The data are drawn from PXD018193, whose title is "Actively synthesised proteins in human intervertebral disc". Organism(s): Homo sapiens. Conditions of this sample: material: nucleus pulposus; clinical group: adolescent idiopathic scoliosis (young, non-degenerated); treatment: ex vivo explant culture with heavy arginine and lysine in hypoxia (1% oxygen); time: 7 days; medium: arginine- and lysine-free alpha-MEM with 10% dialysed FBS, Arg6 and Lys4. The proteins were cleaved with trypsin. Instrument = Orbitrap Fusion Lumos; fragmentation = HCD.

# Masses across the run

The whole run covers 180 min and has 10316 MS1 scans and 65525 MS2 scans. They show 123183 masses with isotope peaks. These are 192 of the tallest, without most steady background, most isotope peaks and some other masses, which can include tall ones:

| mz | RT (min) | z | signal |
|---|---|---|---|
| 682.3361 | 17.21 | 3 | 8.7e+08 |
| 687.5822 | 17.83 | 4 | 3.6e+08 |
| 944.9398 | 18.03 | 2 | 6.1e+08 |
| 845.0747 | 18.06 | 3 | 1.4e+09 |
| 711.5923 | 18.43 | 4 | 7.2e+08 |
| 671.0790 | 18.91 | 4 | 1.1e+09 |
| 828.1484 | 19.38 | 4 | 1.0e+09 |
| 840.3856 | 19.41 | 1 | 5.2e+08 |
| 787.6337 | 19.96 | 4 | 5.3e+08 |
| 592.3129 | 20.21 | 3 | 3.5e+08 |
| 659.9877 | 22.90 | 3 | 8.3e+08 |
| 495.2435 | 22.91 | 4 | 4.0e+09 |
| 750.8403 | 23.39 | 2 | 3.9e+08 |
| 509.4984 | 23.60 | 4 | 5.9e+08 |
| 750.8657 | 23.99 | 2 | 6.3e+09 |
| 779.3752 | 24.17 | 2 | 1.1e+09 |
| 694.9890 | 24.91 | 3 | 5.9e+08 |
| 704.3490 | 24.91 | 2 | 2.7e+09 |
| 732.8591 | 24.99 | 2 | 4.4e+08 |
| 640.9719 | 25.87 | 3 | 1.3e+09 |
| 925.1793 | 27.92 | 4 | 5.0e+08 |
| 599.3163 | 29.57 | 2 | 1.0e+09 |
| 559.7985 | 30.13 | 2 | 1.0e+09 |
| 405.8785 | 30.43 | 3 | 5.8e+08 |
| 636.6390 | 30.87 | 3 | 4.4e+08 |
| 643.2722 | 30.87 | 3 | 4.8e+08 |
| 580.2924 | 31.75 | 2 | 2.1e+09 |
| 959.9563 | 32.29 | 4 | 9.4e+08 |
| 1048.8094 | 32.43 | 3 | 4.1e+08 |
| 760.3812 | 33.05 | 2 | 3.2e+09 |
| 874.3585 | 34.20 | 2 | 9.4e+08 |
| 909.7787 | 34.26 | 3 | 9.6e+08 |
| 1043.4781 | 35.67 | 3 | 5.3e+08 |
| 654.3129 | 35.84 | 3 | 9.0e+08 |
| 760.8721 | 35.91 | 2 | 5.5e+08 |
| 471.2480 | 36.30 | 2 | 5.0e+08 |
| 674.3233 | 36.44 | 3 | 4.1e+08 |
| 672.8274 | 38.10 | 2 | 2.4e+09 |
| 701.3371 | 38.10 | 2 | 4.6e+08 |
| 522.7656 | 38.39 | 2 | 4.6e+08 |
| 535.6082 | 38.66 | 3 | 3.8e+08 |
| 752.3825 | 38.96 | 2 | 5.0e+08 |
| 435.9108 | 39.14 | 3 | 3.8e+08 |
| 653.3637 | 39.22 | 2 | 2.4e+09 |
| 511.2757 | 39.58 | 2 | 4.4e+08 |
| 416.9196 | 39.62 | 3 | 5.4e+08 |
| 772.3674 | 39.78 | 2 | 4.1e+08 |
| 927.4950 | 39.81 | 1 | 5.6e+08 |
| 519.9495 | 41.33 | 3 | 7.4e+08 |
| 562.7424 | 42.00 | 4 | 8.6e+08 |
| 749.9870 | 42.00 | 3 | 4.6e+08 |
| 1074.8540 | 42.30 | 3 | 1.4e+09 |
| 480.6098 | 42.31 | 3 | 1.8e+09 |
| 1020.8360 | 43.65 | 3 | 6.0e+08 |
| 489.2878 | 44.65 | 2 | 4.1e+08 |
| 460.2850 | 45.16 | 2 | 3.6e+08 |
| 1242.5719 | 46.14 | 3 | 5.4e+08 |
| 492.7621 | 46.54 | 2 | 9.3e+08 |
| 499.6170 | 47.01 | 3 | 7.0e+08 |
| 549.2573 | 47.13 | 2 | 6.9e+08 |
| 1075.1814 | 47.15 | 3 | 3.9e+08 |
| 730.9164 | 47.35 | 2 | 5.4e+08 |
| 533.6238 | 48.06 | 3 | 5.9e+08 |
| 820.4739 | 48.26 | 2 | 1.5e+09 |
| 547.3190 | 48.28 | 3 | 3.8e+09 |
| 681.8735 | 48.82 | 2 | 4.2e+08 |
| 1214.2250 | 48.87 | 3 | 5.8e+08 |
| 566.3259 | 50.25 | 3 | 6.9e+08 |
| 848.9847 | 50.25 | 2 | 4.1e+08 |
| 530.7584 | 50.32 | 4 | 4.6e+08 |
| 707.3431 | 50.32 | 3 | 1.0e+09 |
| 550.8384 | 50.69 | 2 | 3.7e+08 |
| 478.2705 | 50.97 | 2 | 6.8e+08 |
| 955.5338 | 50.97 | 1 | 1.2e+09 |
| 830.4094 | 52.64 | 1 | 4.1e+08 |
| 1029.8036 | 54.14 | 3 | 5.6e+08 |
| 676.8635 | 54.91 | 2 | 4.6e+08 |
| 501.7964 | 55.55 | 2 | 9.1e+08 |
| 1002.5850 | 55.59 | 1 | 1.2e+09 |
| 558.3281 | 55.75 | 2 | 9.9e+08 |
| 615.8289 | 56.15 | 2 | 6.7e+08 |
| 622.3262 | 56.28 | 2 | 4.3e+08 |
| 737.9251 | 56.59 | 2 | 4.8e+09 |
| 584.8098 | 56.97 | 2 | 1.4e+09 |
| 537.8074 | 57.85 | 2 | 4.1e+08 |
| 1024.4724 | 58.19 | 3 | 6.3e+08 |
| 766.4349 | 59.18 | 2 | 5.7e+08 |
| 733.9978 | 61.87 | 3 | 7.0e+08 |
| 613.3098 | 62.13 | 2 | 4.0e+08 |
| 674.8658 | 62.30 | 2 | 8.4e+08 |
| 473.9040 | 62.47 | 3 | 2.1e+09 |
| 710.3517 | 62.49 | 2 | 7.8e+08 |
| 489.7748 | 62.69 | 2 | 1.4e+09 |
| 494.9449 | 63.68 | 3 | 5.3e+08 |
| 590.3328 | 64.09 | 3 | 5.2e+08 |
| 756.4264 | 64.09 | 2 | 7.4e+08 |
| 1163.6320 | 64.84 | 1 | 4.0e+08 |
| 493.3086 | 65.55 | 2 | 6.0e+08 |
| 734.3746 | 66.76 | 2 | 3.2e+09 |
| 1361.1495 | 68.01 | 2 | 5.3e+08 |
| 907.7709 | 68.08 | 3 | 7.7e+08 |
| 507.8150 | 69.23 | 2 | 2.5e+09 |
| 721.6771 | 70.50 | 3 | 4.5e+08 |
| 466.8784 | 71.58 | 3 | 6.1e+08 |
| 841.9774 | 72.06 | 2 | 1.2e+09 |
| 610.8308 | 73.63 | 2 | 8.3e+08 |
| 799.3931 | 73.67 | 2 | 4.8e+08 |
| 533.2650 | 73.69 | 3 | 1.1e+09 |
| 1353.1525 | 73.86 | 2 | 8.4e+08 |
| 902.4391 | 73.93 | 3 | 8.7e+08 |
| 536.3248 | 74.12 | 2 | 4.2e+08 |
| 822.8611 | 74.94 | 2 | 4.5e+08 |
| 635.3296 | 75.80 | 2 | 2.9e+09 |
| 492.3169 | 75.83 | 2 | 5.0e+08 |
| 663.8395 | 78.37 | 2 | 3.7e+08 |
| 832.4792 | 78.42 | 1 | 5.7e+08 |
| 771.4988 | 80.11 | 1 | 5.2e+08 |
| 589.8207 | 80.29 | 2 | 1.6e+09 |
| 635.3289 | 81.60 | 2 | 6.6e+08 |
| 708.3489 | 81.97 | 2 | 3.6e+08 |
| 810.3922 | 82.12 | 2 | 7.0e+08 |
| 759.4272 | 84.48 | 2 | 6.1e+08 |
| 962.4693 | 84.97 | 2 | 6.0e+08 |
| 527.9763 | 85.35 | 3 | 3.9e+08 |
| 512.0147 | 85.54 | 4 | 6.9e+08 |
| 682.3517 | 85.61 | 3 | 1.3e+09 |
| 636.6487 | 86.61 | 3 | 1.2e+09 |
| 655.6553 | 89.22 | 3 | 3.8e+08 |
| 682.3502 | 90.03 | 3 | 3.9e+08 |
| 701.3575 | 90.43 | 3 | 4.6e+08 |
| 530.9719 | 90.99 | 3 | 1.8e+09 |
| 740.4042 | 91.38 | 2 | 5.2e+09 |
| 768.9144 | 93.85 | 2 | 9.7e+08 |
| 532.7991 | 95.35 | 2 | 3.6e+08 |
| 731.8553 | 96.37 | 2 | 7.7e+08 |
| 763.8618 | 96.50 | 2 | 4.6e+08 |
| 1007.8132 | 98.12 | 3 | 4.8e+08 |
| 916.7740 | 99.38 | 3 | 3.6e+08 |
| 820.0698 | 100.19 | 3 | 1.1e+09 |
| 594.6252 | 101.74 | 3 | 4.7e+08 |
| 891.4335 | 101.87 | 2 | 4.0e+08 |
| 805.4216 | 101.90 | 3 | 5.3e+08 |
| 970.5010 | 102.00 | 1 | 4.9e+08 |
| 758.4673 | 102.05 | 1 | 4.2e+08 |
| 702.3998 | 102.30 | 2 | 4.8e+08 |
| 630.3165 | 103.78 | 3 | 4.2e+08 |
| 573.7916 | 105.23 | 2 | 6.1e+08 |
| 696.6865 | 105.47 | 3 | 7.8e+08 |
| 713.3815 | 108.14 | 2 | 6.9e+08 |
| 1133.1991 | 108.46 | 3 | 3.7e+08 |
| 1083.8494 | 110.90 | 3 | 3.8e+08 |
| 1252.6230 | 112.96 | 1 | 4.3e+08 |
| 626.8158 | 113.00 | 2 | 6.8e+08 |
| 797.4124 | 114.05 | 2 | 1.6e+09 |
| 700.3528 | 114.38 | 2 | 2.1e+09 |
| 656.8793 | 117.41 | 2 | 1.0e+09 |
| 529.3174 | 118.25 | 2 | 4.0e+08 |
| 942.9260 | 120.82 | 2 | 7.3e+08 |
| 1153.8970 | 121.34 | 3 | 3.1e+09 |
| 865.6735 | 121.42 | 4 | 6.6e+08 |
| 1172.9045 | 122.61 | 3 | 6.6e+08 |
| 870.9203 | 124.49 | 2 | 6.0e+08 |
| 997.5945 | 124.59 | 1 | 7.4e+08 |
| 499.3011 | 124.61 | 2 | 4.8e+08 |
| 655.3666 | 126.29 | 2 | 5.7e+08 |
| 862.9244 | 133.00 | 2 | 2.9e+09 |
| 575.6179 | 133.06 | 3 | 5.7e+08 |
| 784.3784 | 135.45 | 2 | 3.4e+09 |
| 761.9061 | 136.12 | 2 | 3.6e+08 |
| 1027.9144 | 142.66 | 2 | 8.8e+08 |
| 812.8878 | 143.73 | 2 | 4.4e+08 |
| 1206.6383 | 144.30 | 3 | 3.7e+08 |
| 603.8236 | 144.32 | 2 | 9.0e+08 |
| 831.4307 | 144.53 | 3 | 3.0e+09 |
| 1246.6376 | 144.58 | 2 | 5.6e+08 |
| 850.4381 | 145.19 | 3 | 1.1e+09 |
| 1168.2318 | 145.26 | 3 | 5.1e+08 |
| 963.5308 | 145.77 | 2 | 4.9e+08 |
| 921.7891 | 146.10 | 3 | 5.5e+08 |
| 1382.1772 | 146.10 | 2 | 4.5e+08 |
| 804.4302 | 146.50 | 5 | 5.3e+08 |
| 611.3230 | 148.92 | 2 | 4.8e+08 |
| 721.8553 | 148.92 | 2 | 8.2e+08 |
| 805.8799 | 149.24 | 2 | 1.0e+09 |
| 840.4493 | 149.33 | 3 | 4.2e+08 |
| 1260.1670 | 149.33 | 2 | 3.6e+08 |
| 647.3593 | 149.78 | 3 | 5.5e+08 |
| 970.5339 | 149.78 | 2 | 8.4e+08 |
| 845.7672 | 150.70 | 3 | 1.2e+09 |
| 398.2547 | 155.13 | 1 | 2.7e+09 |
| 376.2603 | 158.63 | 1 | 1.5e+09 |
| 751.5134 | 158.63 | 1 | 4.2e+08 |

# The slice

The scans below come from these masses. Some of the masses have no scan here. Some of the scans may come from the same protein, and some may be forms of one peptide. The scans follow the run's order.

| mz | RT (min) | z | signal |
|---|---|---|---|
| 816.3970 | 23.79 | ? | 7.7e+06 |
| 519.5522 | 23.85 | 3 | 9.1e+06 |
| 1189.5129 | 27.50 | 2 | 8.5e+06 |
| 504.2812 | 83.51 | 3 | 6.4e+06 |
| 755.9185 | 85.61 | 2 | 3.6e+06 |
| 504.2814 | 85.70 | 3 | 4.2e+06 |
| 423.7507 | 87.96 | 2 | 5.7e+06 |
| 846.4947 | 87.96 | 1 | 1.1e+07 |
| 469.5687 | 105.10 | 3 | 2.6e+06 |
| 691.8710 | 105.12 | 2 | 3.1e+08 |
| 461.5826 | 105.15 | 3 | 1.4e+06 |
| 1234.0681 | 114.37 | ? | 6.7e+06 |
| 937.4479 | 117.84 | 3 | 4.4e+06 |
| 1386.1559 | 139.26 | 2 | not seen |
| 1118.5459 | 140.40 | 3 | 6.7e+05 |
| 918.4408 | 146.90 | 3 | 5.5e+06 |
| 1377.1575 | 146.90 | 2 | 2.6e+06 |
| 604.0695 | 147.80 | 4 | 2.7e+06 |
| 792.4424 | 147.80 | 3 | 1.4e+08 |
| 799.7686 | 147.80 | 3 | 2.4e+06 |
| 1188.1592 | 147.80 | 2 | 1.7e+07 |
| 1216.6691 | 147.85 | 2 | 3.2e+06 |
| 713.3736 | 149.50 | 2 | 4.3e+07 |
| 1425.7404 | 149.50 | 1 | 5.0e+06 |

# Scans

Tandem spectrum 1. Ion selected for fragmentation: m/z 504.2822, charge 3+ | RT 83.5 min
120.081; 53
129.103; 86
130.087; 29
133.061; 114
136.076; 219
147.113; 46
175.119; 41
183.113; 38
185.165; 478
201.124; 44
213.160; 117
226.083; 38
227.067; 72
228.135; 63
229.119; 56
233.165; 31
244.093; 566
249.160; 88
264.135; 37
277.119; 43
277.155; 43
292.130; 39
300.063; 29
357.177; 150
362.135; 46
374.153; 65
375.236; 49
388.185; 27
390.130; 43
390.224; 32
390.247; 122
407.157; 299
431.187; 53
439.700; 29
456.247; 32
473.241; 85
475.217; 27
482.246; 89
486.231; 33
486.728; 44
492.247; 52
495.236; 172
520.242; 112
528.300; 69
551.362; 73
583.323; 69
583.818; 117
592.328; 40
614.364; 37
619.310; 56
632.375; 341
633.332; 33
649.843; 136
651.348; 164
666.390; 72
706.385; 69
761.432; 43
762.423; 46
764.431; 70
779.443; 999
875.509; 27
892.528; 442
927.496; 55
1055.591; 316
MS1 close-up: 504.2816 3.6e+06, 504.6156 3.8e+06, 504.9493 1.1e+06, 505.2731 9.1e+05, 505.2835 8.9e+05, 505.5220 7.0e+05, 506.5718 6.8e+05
Putative IDs:
#1 VLDQYIFELSRK, 99%
Assigned peaks:
y_1 +K: 147.113
y_3 +SR: 390.247
y_5 +EL: 632.375
y_6 +F: 779.443
y_6^2: 390.224
y_7 +I: 892.528
y_8 +Y: 1055.591
y_8^2: 528.300
y_9^2 +Q: 592.328
y_10^2 +D: 649.843
y_11^2 +L: 706.385
b_2 +VL: 213.160
b_4 +DQ: 456.247
b_5 +Y: 619.310
y_1-H2O: 129.103
y_1-NH3: 130.087
y_5-H2O: 614.364
y_6-H2O: 761.432
y_6-NH3: 762.423
y_7-NH3: 875.509
y_9-H2O^2: 583.323
y_9-NH3^2: 583.818
a_2: 185.165
internal-LS-H2O: 183.113
internal-LS: 201.124
internal-LD: 229.119
internal-DQ: 244.093
internal-YI-CO: 249.160
internal-QY-CO: 264.135
internal-FE: 277.119
internal-YI: 277.155
internal-QY: 292.130
internal-LDQ: 357.177
internal-DQY: 407.157
internal-LDQY: 520.242
immonium F: 120.081
immonium Y: 136.076

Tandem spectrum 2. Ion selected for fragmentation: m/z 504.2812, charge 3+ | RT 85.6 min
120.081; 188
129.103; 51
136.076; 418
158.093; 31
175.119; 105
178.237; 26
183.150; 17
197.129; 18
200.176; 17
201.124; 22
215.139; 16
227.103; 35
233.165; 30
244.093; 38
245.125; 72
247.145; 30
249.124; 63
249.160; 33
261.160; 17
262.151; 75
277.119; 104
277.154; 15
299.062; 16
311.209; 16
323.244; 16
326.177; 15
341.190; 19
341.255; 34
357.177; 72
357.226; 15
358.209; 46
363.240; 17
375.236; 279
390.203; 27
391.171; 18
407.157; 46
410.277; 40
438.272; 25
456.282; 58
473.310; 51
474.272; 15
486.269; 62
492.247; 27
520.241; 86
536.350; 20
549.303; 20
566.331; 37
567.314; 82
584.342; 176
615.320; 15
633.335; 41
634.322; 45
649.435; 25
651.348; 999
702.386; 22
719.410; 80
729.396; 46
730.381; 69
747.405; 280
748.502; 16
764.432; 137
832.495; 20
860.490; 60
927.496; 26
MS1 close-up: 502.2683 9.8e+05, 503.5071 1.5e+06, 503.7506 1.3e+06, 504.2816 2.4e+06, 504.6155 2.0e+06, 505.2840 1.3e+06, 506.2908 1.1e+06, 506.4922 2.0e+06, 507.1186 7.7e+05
Putative IDs:
#1 KVLDQYIFELSR, 99%
Assigned peaks:
y_1 +R: 175.119
y_2 +S: 262.151
y_3 +L: 375.236
y_5 +FE: 651.348
y_5^2: 326.177
y_6 +I: 764.432
y_7 +Y: 927.496
b_3 +KVL: 341.255
b_4 +D: 456.282
b_5 +Q: 584.342
b_6 +Y: 747.405
b_7 +I: 860.490
y_1-NH3: 158.093
y_2-NH3: 245.125
y_3-H2O: 357.226
y_3-NH3: 358.209
y_4-H2O: 486.269
y_5-H2O: 633.335
y_5-NH3: 634.322
b_3-H2O: 323.244
b_4-H2O: 438.272
b_5-H2O: 566.331
b_5-NH3: 567.314
b_6-H2O: 729.396
b_6-NH3: 730.381
a_2: 200.176
a_6: 719.410
a_7: 832.495
internal-LS: 201.124
internal-IF-CO: 233.165
internal-DQ: 244.093
internal-FE-CO: 249.124
internal-YI-CO: 249.160
internal-IF: 261.160
internal-FE: 277.119
internal-YI: 277.154
internal-LDQ: 357.177
internal-IFE: 390.203
internal-DQY: 407.157
internal-LDQY: 520.241
immonium F: 120.081
immonium Y: 136.076

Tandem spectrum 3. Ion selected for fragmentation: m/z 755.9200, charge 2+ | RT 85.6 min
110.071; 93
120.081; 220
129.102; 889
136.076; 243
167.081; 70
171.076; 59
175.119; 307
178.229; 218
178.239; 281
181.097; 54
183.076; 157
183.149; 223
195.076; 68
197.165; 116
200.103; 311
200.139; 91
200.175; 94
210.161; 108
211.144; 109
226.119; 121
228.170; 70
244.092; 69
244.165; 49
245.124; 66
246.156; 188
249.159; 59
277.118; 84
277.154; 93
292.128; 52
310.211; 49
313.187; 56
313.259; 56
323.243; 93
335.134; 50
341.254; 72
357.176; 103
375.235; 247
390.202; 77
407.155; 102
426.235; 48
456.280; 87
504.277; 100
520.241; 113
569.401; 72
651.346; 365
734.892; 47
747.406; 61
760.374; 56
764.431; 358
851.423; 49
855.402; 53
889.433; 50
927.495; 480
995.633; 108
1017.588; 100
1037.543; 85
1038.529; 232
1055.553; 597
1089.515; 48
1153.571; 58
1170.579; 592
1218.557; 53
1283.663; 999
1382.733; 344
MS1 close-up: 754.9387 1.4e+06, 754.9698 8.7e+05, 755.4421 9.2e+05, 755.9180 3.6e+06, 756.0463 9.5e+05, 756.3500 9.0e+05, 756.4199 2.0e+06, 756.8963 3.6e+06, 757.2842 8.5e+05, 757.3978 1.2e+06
The same neutral mass as scan 2, in a different charge state and at about the same time. The peaks in common include scan 2's b_3, b_4, b_6, y_1, y_3, y_5, y_6 and y_7.
Putative IDs:
#1 KVLDQYIFELSR, 99%
Assigned peaks:
y_1 +R: 175.119
y_3 +LS: 375.235
y_4 +E: 504.277
y_5 +F: 651.346
y_6 +I: 764.431
y_7 +Y: 927.495
y_8 +Q: 1055.553
y_9 +D: 1170.579
y_10 +L: 1283.663
y_11 +V: 1382.733
b_2 +KV: 228.170
b_3 +L: 341.254
b_4 +D: 456.280
b_6 +QY: 747.406
y_2-NH3: 245.124
y_8-H2O: 1037.543
y_8-NH3: 1038.529
b_2-H2O: 210.161
b_2-NH3: 211.144
b_3-H2O: 323.243
a_2: 200.175
a_3: 313.259
internal-DQ: 244.092
internal-YI-CO: 249.159
internal-FE: 277.118
internal-YI: 277.154
internal-QY: 292.128
internal-LDQ: 357.176
internal-IFE: 390.202
internal-DQY: 407.155
internal-LDQY: 520.241
immonium F: 120.081
immonium Y: 136.076

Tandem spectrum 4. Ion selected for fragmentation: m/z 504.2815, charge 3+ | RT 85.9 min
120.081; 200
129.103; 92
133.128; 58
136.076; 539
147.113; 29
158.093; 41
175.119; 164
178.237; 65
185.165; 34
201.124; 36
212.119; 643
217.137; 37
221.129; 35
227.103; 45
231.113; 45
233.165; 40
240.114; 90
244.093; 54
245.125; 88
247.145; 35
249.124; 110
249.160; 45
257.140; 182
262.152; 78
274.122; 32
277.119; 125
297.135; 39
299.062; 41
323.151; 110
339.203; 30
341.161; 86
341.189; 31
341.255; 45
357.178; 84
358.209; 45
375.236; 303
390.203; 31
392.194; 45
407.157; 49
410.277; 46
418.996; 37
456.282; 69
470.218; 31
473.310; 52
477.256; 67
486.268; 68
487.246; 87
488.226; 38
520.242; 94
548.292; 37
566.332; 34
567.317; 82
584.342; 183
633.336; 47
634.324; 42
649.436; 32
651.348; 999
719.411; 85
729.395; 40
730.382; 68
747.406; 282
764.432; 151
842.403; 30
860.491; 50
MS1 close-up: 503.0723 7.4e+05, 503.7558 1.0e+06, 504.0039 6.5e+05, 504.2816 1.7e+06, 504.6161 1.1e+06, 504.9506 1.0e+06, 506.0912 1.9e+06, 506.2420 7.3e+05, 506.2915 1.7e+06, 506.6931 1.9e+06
The same precursor as scan 2 and at about the same time. Recurring here: scan 2's b_5, b_6, b_7, y_1, y_2, y_3, y_5 and y_6.
Putative IDs:
#1 KVLDQYIFELSR, 99%
Assigned peaks:
y_1 +R: 175.119
y_2 +S: 262.152
y_3 +L: 375.236
y_5 +FE: 651.348
y_6 +I: 764.432
b_3 +KVL: 341.255
b_4 +D: 456.282
b_5 +Q: 584.342
b_6 +Y: 747.406
b_7 +I: 860.491
y_1-NH3: 158.093
y_2-NH3: 245.125
y_3-NH3: 358.209
y_4-H2O: 486.268
y_5-H2O: 633.336
y_5-NH3: 634.324
b_5-H2O: 566.332
b_5-NH3: 567.317
b_6-H2O: 729.395
b_6-NH3: 730.382
a_6: 719.411
internal-LS: 201.124
internal-DQ: 244.093
internal-FE-CO: 249.124
internal-FE: 277.119
internal-LDQ: 357.178
internal-IFE: 390.203
internal-DQY: 407.157
internal-LDQY: 520.242
immonium F: 120.081
immonium Y: 136.076

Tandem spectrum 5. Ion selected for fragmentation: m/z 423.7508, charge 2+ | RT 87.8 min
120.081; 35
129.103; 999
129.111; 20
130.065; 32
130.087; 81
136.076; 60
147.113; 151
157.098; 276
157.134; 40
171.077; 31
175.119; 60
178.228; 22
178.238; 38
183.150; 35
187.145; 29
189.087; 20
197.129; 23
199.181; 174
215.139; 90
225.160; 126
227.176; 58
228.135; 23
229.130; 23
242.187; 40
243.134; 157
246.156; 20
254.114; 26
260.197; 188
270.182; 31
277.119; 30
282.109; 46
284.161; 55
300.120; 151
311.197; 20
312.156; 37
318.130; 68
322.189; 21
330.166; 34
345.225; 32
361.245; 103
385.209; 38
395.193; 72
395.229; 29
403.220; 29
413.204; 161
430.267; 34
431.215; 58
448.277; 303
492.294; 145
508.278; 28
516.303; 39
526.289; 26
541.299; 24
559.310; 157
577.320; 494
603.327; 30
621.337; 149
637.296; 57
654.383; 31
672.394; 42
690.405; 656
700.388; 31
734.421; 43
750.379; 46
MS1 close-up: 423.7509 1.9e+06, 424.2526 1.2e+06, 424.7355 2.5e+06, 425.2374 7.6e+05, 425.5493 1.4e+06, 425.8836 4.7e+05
Putative IDs:
#1 (carb)-ILESTLK, 90%
Assigned peaks:
y_1 +K: 147.113
y_2 +L: 260.197
y_3 +T: 361.245
y_4 +S: 448.277
y_5 +E: 577.320
y_6 +L: 690.405
b_1 +(carb)-I: 157.098
b_2 +L: 270.182
b_6: 700.388
y_1-NH3: 130.087
y_4-H2O: 430.267
y_5-H2O: 559.310
y_6-H2O: 672.394
a_1: 129.103
a_2: 242.187
internal-ST-H2O: 171.077
internal-TL-CO: 187.145
internal-ST: 189.087
internal-TL-H2O: 197.129
internal-TL: 215.139
internal-LE: 243.134
internal-EST-H2O: 300.120
internal-LES-H2O: 312.156
internal-EST: 318.130
internal-LES: 330.166
internal-LEST: 431.215

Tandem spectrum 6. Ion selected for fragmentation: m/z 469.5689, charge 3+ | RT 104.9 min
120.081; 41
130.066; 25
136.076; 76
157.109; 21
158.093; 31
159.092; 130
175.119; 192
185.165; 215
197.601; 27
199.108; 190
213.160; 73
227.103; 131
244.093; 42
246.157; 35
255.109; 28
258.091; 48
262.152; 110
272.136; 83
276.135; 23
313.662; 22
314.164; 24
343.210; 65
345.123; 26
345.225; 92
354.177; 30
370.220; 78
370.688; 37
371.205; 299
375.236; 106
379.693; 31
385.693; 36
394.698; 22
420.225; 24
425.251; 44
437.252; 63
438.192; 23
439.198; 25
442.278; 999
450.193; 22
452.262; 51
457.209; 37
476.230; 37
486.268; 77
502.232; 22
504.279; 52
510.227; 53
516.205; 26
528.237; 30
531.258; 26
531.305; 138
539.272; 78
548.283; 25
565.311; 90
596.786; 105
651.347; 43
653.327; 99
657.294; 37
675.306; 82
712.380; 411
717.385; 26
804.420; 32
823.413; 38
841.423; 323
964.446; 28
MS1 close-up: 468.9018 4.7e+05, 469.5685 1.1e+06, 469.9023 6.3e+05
Against scan 2, this peptide measures about 104.14 Da lighter. The peaks in common include that scan's y_1, y_2 and y_3.
Putative IDs:
#1 VLDQYIFELSR + an aluminium ion in place of three protons (+23.958 Da) (site open), 90%
Assigned peaks:
y_1 +R: 175.119
y_2 +S: 262.152
y_3 +L: 375.236
y_4 +E(al): 528.237
y_5 +F: 675.306
y_6^2 +I: 394.698
y_7^2 +Y: 476.230
b_2 +VL: 213.160
y_1-H2O: 157.109
y_1-NH3: 158.093
y_4-H2O: 510.227
y_5-H2O: 657.294
y_6-H2O^2: 385.693
y_8-H2O^2: 531.258
a_2: 185.165
immonium F: 120.081
immonium Y: 136.076

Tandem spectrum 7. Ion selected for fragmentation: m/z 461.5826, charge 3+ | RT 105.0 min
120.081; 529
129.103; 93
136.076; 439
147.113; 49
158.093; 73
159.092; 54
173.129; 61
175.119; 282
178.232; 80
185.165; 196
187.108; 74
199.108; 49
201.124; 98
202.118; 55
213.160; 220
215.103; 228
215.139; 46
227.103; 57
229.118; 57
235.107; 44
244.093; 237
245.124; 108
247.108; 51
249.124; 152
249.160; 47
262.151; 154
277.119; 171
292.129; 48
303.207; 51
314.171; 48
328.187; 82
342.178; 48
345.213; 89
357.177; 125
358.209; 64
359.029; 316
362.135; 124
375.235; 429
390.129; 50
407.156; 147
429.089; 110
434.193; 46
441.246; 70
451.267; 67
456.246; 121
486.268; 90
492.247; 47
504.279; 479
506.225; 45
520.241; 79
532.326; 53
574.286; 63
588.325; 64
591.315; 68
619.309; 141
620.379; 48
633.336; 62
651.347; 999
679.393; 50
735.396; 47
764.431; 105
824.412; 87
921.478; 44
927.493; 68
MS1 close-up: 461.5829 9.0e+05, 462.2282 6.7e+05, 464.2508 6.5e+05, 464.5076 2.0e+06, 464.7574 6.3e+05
Compared with scan 6, the neutral mass is about 23.96 Da lighter. The peaks in common include scan 6's b_2, y_1, y_2 and y_3. Moved by the same mass: that scan's y_4 to 504.279, y_5 to 651.347.
Putative IDs:
#1 VLDQYIFELSR, 99%
Assigned peaks:
y_1 +R: 175.119
y_2 +S: 262.151
y_3 +L: 375.235
y_4 +E: 504.279
y_5 +F: 651.347
y_6 +I: 764.431
y_7 +Y: 927.493
b_2 +VL: 213.160
b_3 +D: 328.187
b_4 +Q: 456.246
b_5 +Y: 619.309
y_1-NH3: 158.093
y_2-NH3: 245.124
y_3-NH3: 358.209
y_4-H2O: 486.268
y_5-H2O: 633.336
a_2: 185.165
a_5: 591.315
internal-LS-CO: 173.129
internal-LS: 201.124
internal-LD: 229.118
internal-DQ: 244.093
internal-FE-CO: 249.124
internal-FE: 277.119
internal-QY: 292.129
internal-LDQ: 357.177
internal-DQY: 407.156
internal-LDQY: 520.241
immonium F: 120.081
immonium Y: 136.076

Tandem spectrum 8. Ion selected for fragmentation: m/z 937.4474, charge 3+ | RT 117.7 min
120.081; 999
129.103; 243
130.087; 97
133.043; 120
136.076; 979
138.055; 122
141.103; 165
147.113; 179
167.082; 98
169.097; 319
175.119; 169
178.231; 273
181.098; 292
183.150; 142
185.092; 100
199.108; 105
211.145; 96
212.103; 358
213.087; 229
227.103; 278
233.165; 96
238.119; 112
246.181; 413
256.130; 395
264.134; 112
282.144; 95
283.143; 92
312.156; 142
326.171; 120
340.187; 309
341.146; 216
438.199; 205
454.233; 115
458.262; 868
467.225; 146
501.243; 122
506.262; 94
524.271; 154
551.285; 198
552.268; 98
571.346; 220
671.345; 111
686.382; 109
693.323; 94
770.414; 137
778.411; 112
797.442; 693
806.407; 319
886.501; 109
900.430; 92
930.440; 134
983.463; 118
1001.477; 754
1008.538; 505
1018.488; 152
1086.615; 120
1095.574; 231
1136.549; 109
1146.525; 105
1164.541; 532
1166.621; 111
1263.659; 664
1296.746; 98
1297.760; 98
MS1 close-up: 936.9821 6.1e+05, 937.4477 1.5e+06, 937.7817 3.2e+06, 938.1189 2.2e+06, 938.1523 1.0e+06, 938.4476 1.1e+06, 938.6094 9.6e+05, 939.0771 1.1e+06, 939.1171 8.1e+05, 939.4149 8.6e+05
Putative IDs: unknown

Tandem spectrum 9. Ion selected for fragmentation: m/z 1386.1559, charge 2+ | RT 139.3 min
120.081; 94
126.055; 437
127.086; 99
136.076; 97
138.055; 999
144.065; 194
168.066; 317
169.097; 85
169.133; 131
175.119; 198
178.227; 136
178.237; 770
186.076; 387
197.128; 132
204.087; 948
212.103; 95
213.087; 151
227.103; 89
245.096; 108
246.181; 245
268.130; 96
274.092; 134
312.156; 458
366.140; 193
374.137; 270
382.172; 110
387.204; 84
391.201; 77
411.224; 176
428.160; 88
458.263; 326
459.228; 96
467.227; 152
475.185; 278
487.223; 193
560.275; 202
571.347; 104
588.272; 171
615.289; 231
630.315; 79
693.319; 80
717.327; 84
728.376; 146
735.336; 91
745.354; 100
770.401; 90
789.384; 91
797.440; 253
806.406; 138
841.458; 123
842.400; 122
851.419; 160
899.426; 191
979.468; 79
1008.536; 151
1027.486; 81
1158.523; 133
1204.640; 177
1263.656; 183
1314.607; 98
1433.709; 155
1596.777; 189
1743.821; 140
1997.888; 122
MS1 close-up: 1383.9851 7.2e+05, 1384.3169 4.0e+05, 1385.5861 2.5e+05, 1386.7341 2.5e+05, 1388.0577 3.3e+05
Putative IDs:
#1 TPM(ox)EIFVC(cam)AYFMPASPNPELPDVK via the M+2 peak, 65%
#2 TP(ox)MEIFVC(cam)AYFMPASPNPELPDVK via the M+2 peak, 25%
The doubt is over which residue is modified.
Assigned peaks (top candidate):
y_2 +VK: 246.181
y_4 +PD: 458.263
y_5 +L: 571.347
y_7 +PE: 797.440
y_9 +PN: 1008.536
y_12 +PAS: 1263.656
b_4: 475.185
b_5 +I: 588.272
b_6 +F: 735.336
b_6-H2O: 717.327
a_5: 560.275
immonium F: 120.081
immonium Y: 136.076

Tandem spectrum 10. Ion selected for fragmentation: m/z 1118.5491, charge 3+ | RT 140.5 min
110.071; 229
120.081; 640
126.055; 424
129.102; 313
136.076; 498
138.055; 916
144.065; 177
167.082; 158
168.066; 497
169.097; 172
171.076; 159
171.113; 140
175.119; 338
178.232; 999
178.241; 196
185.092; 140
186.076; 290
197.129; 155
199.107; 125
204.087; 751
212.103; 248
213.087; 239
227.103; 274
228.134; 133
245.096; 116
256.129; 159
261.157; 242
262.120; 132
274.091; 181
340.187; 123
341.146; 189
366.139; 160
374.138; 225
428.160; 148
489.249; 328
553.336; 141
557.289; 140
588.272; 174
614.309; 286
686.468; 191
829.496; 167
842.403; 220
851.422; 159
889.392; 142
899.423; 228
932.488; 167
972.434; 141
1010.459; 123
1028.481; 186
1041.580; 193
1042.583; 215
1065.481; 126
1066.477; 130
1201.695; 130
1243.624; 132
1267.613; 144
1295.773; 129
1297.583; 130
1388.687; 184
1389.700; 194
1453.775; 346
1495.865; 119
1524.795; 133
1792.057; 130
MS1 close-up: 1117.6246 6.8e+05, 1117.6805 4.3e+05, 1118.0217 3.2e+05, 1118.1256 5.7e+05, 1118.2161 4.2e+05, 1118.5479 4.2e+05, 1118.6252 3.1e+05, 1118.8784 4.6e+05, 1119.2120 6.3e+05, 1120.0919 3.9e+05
Putative IDs:
#1 TPM(ox)EIFVC(cam)AYFMPASPNPELPDVKLPMNK via the M+1 peak, 55%
Assigned peaks:
y_2 +NK: 261.157
y_4 +PM: 489.249
y_7 +VKL: 829.496
y_9 +PD: 1041.580
b_2 +TP: 199.107
b_5 +M(ox)EI: 588.272
b_9: 1065.481
y_1-H2O: 129.102
a_2: 171.113
immonium F: 120.081
immonium Y: 136.076
y_9 isotope: 1042.583
b_9 isotope: 1066.477

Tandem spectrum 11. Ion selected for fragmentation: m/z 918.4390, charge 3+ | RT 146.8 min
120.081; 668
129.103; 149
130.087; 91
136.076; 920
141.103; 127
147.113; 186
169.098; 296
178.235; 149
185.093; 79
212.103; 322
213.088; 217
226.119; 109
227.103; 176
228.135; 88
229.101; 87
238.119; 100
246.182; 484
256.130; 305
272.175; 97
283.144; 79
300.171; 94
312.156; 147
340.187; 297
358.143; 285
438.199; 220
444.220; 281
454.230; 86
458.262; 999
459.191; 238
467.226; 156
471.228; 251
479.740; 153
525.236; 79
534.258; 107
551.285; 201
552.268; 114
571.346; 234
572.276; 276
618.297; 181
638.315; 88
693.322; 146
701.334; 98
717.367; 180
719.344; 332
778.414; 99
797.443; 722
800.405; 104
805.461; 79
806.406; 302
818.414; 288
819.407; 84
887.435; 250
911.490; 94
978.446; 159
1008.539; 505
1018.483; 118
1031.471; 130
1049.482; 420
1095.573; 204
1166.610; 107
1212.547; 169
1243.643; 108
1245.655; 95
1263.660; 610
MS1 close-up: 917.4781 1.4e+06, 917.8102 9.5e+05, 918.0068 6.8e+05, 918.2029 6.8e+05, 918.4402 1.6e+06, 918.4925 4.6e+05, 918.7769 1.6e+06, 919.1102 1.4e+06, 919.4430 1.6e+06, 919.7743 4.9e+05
Putative IDs:
#1 TPMEIFVC(cam)AYFMPASPNPELPDVK, 99%
Assigned peaks:
y_1 +K: 147.113
y_2 +V: 246.182
y_4 +PD: 458.262
y_5 +L: 571.346
y_7 +PE: 797.443
y_8 +N: 911.490
y_9 +P: 1008.539
y_10 +S: 1095.573
y_11 +A: 1166.610
y_12 +P: 1263.660
b_4: 459.191
b_5 +I: 572.276
b_6 +F: 719.344
b_7 +V: 818.414
b_8 +C(cam): 978.446
b_9 +A: 1049.482
b_10 +Y: 1212.547
y_1-H2O: 129.103
y_1-NH3: 130.087
y_12-H2O: 1245.655
b_6-H2O: 701.334
b_7-H2O: 800.405
b_9-H2O: 1031.471
internal-PA-CO: 141.103
internal-PA: 169.098
internal-SP: 185.093
internal-PN: 212.103
internal-PD: 213.088
internal-PE: 227.103
internal-PM: 229.101
internal-PAS-H2O: 238.119
internal-PAS: 256.130
internal-PDV: 312.156
internal-PEL: 340.187
internal-PME: 358.143
internal-PNPE: 438.199
internal-NPEL: 454.230
internal-PASPN: 467.226
internal-PMEI: 471.228
internal-PNPEL: 551.285
internal-PELPD: 552.268
internal-PMEIF: 618.297
internal-PMEIFV: 717.367
immonium F: 120.081
immonium Y: 136.076

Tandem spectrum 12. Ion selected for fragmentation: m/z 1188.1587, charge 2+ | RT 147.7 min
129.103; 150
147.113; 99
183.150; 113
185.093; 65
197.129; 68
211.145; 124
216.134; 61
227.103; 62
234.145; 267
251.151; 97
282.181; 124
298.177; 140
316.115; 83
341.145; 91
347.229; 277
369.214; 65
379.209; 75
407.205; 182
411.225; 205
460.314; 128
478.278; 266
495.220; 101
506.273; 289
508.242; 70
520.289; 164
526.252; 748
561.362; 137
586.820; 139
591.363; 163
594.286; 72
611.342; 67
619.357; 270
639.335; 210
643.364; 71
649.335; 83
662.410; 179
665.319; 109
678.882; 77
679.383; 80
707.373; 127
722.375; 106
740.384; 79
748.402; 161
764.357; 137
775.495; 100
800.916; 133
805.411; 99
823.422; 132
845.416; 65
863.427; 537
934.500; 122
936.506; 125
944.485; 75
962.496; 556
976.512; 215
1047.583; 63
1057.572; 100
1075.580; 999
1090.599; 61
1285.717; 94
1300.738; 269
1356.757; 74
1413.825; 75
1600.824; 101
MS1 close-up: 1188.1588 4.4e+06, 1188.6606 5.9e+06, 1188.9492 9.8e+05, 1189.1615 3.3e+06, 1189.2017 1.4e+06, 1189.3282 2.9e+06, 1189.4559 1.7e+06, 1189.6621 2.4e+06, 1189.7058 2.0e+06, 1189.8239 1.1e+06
Putative IDs:
#1 VPTAHLEDVLPLAEDITTILSK, 99%
Assigned peaks:
y_1 +K: 147.113
y_2 +S: 234.145
y_3 +L: 347.229
y_4 +I: 460.314
y_5 +T: 561.362
y_6 +T: 662.410
y_7 +I: 775.495
y_10 +AED: 1090.599
y_12 +PL: 1300.738
y_13 +L: 1413.825
b_2 +VP: 197.129
b_3 +T: 298.177
b_4 +A: 369.214
b_5 +H: 506.273
b_6 +L: 619.357
b_7 +E: 748.402
b_8 +D: 863.427
b_9 +V: 962.496
b_10 +L: 1075.580
b_11^2 +P: 586.820
b_12 +L: 1285.717
b_12^2: 643.364
b_13 +A: 1356.757
b_13^2: 678.882
b_15 +ED: 1600.824
b_15^2: 800.916
y_1-H2O: 129.103
y_2-H2O: 216.134
b_8-H2O: 845.416
b_9-H2O: 944.485
b_10-H2O: 1057.572
a_5: 478.278
a_6: 591.363
a_9: 934.500
a_10: 1047.583
internal-LP-CO: 183.150
internal-LP: 211.145
internal-HL: 251.151
internal-PLA: 282.181
internal-AED: 316.115
internal-PTAH: 407.205
internal-PLAE: 411.225
internal-HLED: 495.220
internal-PTAHL: 520.289
internal-PLAED: 526.252
internal-PLAEDI: 639.335
internal-PTAHLE: 649.335
b_13^2 isotope: 679.383

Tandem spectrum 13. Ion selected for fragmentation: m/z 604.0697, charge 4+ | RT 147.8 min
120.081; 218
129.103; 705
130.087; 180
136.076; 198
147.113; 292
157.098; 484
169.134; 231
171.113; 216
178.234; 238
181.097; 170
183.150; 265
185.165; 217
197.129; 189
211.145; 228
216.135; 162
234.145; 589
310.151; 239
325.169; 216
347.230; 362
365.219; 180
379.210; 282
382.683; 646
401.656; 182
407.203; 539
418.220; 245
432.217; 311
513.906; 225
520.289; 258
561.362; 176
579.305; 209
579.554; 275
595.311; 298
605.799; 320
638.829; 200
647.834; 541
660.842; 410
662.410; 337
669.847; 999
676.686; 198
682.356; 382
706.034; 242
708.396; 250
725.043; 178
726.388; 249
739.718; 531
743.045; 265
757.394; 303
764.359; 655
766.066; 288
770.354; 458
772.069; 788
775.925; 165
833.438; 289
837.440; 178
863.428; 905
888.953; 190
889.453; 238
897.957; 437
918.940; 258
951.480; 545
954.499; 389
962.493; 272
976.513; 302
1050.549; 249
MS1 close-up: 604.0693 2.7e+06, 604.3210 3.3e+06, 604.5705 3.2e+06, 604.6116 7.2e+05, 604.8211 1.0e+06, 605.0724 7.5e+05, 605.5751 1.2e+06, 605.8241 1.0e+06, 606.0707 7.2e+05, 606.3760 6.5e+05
Against scan 12, the neutral mass is about 37.95 Da heavier. The peaks in common include that scan's b_2, b_8, b_9, y_1, y_2, y_3, y_5 and y_6.
Putative IDs:
#1 VPTAHLEDVLPLAEDITTILSK with a calcium ion in place of two protons (+37.947 Da); the site is not settled, 90%
Assigned peaks:
y_1 +K: 147.113
y_2 +S: 234.145
y_3 +L: 347.230
y_5 +TI: 561.362
y_6 +T: 662.410
y_12^2: 669.847
y_13^2 +L: 726.388
y_14^2 +V: 775.925
y_15^2 +D: 833.438
y_16^2 +E: 897.957
y_17^2 +L: 954.499
y_18^3 +H: 682.356
y_19^3 +A: 706.034
y_20^3 +T: 739.718
y_21^3 +P: 772.069
y_21^4: 579.305
b_2 +VP: 197.129
b_8: 863.428
b_8^2: 432.217
b_9 +V: 962.493
y_1-H2O: 129.103
y_1-NH3: 130.087
y_2-H2O: 216.135
y_12-H2O^2: 660.842
y_16-H2O^2: 888.953
y_16-NH3^2: 889.453
a_2: 169.134
internal-LP-CO: 183.150
internal-LP: 211.145
internal-TAH: 310.151
internal-PTAH: 407.203
internal-PTAHL: 520.289
y_21^4 isotope: 579.554

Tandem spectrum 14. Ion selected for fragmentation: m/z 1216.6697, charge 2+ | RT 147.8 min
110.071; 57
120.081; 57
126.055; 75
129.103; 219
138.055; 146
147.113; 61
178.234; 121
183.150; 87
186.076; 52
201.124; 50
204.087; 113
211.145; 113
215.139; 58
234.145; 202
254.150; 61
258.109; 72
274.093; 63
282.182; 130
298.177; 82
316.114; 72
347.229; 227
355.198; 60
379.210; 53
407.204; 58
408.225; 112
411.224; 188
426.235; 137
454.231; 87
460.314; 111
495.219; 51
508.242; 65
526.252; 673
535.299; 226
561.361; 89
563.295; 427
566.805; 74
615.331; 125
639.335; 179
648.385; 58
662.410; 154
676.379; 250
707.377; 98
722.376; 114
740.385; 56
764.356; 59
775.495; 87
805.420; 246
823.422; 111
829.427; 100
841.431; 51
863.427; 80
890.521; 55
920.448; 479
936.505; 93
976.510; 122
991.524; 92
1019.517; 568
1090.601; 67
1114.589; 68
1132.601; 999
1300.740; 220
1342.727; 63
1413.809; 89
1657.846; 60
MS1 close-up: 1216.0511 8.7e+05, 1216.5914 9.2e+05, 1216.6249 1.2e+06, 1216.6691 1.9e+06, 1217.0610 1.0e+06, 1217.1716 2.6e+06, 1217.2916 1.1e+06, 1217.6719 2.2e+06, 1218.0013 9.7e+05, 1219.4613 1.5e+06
Against scan 12, the neutral mass is about 57.02 Da heavier. Shared peaks include scan 12's y_2, y_3, y_4, y_5, y_6, y_7, y_10 and y_12. Moved by the same mass: that scan's b_2 to 254.150, b_3 to 355.198, b_4 to 426.235, b_5 to 563.295, b_6 to 676.379.
Putative IDs:
#1 (cam)-VPTAHLEDVLPLAEDITTILSK, 65%
Assigned peaks:
y_1 +K: 147.113
y_2 +S: 234.145
y_3 +L: 347.229
y_4 +I: 460.314
y_5 +T: 561.361
y_6 +T: 662.410
y_7 +I: 775.495
y_8 +D: 890.521
y_10 +AE: 1090.601
y_12 +PL: 1300.740
b_2 +(cam)-VP: 254.150
b_3 +T: 355.198
b_4 +A: 426.235
b_5 +H: 563.295
b_6 +L: 676.379
b_7 +E: 805.420
b_8 +D: 920.448
b_9 +V: 1019.517
b_10 +L: 1132.601
b_11^2 +P: 615.331
b_12 +L: 1342.727
b_15 +AED: 1657.846
b_15^2: 829.427
b_4-H2O: 408.225
b_10-H2O: 1114.589
a_1: 129.103
a_5: 535.299
a_6: 648.385
a_9: 991.524
internal-LP-CO: 183.150
internal-LS: 201.124
internal-LP: 211.145
internal-IT: 215.139
internal-PLA: 282.182
internal-AED: 316.114
internal-PTAH: 407.204
internal-PLAE: 411.224
internal-HLED: 495.219
internal-PLAED: 526.252
internal-PLAEDI: 639.335
immonium H: 110.071

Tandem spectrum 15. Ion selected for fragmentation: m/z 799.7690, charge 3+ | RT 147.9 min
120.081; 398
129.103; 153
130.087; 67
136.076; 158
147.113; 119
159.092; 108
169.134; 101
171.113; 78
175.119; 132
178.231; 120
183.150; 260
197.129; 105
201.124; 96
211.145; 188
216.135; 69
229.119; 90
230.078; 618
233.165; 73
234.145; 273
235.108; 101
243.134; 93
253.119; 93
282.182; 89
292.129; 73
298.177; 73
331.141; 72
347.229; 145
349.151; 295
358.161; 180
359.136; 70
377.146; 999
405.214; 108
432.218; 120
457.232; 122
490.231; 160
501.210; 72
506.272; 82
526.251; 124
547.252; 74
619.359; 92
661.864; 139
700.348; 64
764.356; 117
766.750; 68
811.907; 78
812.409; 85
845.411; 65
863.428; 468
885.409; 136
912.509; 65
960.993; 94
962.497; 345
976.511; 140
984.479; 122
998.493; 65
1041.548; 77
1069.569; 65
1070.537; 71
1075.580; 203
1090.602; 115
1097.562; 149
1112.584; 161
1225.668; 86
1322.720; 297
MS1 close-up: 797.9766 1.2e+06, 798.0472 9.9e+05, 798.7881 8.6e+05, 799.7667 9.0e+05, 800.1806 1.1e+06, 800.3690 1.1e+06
Putative IDs: unidentified

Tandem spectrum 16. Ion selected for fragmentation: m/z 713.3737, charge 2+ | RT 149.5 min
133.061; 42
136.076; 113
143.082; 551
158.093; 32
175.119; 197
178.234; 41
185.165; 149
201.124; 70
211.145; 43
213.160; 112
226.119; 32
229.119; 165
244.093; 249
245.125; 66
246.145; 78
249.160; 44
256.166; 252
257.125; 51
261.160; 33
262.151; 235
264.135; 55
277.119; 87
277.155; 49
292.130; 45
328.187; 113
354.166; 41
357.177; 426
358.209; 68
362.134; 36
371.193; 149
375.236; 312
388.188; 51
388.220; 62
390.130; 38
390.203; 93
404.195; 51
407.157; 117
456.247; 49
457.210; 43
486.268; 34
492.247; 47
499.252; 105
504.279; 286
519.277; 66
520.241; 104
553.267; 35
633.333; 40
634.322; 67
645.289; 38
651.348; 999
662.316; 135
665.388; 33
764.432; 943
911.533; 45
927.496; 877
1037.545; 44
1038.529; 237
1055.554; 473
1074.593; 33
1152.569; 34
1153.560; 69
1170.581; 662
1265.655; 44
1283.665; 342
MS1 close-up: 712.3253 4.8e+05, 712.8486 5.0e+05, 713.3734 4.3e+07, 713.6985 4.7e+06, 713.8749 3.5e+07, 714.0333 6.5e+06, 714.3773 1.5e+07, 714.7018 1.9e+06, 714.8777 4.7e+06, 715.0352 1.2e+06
Compared with scan 7, the neutral mass is about 43.01 Da heavier. Shared peaks include scan 7's y_1, y_2, y_3, y_4, y_5, y_6 and y_7. Shifted by that mass: that scan's b_2 to 256.166, b_3 to 371.193, b_4 to 499.252, b_5 to 662.316.
Putative IDs:
#1 (carb)-VLDQYIFELSR, 85%
Assigned peaks:
y_1 +R: 175.119
y_2 +S: 262.151
y_3 +L: 375.236
y_4 +E: 504.279
y_5 +F: 651.348
y_6 +I: 764.432
y_7 +Y: 927.496
y_8 +Q: 1055.554
y_9 +D: 1170.581
y_10 +L: 1283.665
b_1 +(carb)-V: 143.082
b_2 +L: 256.166
b_3 +D: 371.193
b_4 +Q: 499.252
b_5 +Y: 662.316
y_1-NH3: 158.093
y_2-NH3: 245.125
y_3-NH3: 358.209
y_4-H2O: 486.268
y_5-H2O: 633.333
y_5-NH3: 634.322
y_8-H2O: 1037.545
y_8-NH3: 1038.529
y_8-H2O^2: 519.277
y_9-H2O: 1152.569
y_9-NH3: 1153.560
y_10-H2O: 1265.655
b_5-NH3: 645.289
internal-LS: 201.124
internal-LD: 229.119
internal-DQ: 244.093
internal-YI-CO: 249.160
internal-IF: 261.160
internal-QY-CO: 264.135
internal-FE: 277.119
internal-YI: 277.155
internal-QY: 292.130
internal-LDQ: 357.177
internal-IFE: 390.203
internal-DQY: 407.157
internal-LDQY: 520.241
internal-YIFE: 553.267
immonium Y: 136.076

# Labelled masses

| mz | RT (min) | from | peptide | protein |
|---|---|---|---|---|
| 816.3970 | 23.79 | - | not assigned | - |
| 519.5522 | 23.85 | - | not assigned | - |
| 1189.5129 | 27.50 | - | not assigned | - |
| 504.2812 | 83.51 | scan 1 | VLDQYIFELSRK | GC of Bos taurus, a contaminant |
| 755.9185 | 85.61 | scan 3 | KVLDQYIFELSR | GC of Bos taurus, a contaminant |
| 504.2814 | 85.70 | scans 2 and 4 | KVLDQYIFELSR | GC of Bos taurus, a contaminant |
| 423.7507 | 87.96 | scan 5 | (carb)-ILESTLK | GC of Bos taurus, a contaminant |
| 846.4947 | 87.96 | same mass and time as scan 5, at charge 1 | (carb)-ILESTLK | GC of Bos taurus, a contaminant |
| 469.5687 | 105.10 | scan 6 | VLDQYIFELSR plus an aluminium ion in place of three protons (+23.958 Da), site not determined | GC of Bos taurus, a contaminant |
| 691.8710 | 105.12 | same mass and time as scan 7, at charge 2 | VLDQYIFELSR | GC of Bos taurus, a contaminant |
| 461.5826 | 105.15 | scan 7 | VLDQYIFELSR | GC of Bos taurus, a contaminant |
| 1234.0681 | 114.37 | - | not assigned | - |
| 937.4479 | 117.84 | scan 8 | not assigned | - |
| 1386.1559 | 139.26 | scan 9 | TPM(ox)EIFVC(cam)AYFMPASPNPELPDVK via the M+2 peak (site uncertain) | GC of Bos taurus, a contaminant |
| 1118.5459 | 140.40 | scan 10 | TPM(ox)EIFVC(cam)AYFMPASPNPELPDVKLPMNK via the M+1 peak (uncertain) | GC of Bos taurus, a contaminant, if the peptide is right |
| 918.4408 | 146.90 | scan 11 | TPMEIFVC(cam)AYFMPASPNPELPDVK | GC of Bos taurus, a contaminant |
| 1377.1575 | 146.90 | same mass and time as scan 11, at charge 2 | TPMEIFVC(cam)AYFMPASPNPELPDVK | GC of Bos taurus, a contaminant |
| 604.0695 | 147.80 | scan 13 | VPTAHLEDVLPLAEDITTILSK plus a calcium ion in place of two protons (+37.947 Da), site not determined | GC of Bos taurus, a contaminant |
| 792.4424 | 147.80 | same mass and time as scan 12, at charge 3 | VPTAHLEDVLPLAEDITTILSK | GC of Bos taurus, a contaminant |
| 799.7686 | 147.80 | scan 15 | not assigned | - |
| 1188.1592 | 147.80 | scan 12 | VPTAHLEDVLPLAEDITTILSK | GC of Bos taurus, a contaminant |
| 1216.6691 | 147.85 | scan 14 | (cam)-VPTAHLEDVLPLAEDITTILSK (uncertain) | GC of Bos taurus, a contaminant, if the peptide is right |
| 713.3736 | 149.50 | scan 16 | (carb)-VLDQYIFELSR | GC of Bos taurus, a contaminant |
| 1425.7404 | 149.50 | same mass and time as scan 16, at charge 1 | (carb)-VLDQYIFELSR | GC of Bos taurus, a contaminant |

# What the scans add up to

- Scans 1, 2, 3, 4, 5, 6, 7, 9, 11, 12, 13 and 16: 6 peptides of Vitamin D-binding protein (GC, Q3MHN5, Bos taurus), a common contaminant. These scans cover residues 243-264, 303-326, 340-352 and 363-369 of its 474 residues. Scans 10 and 14 may belong here too.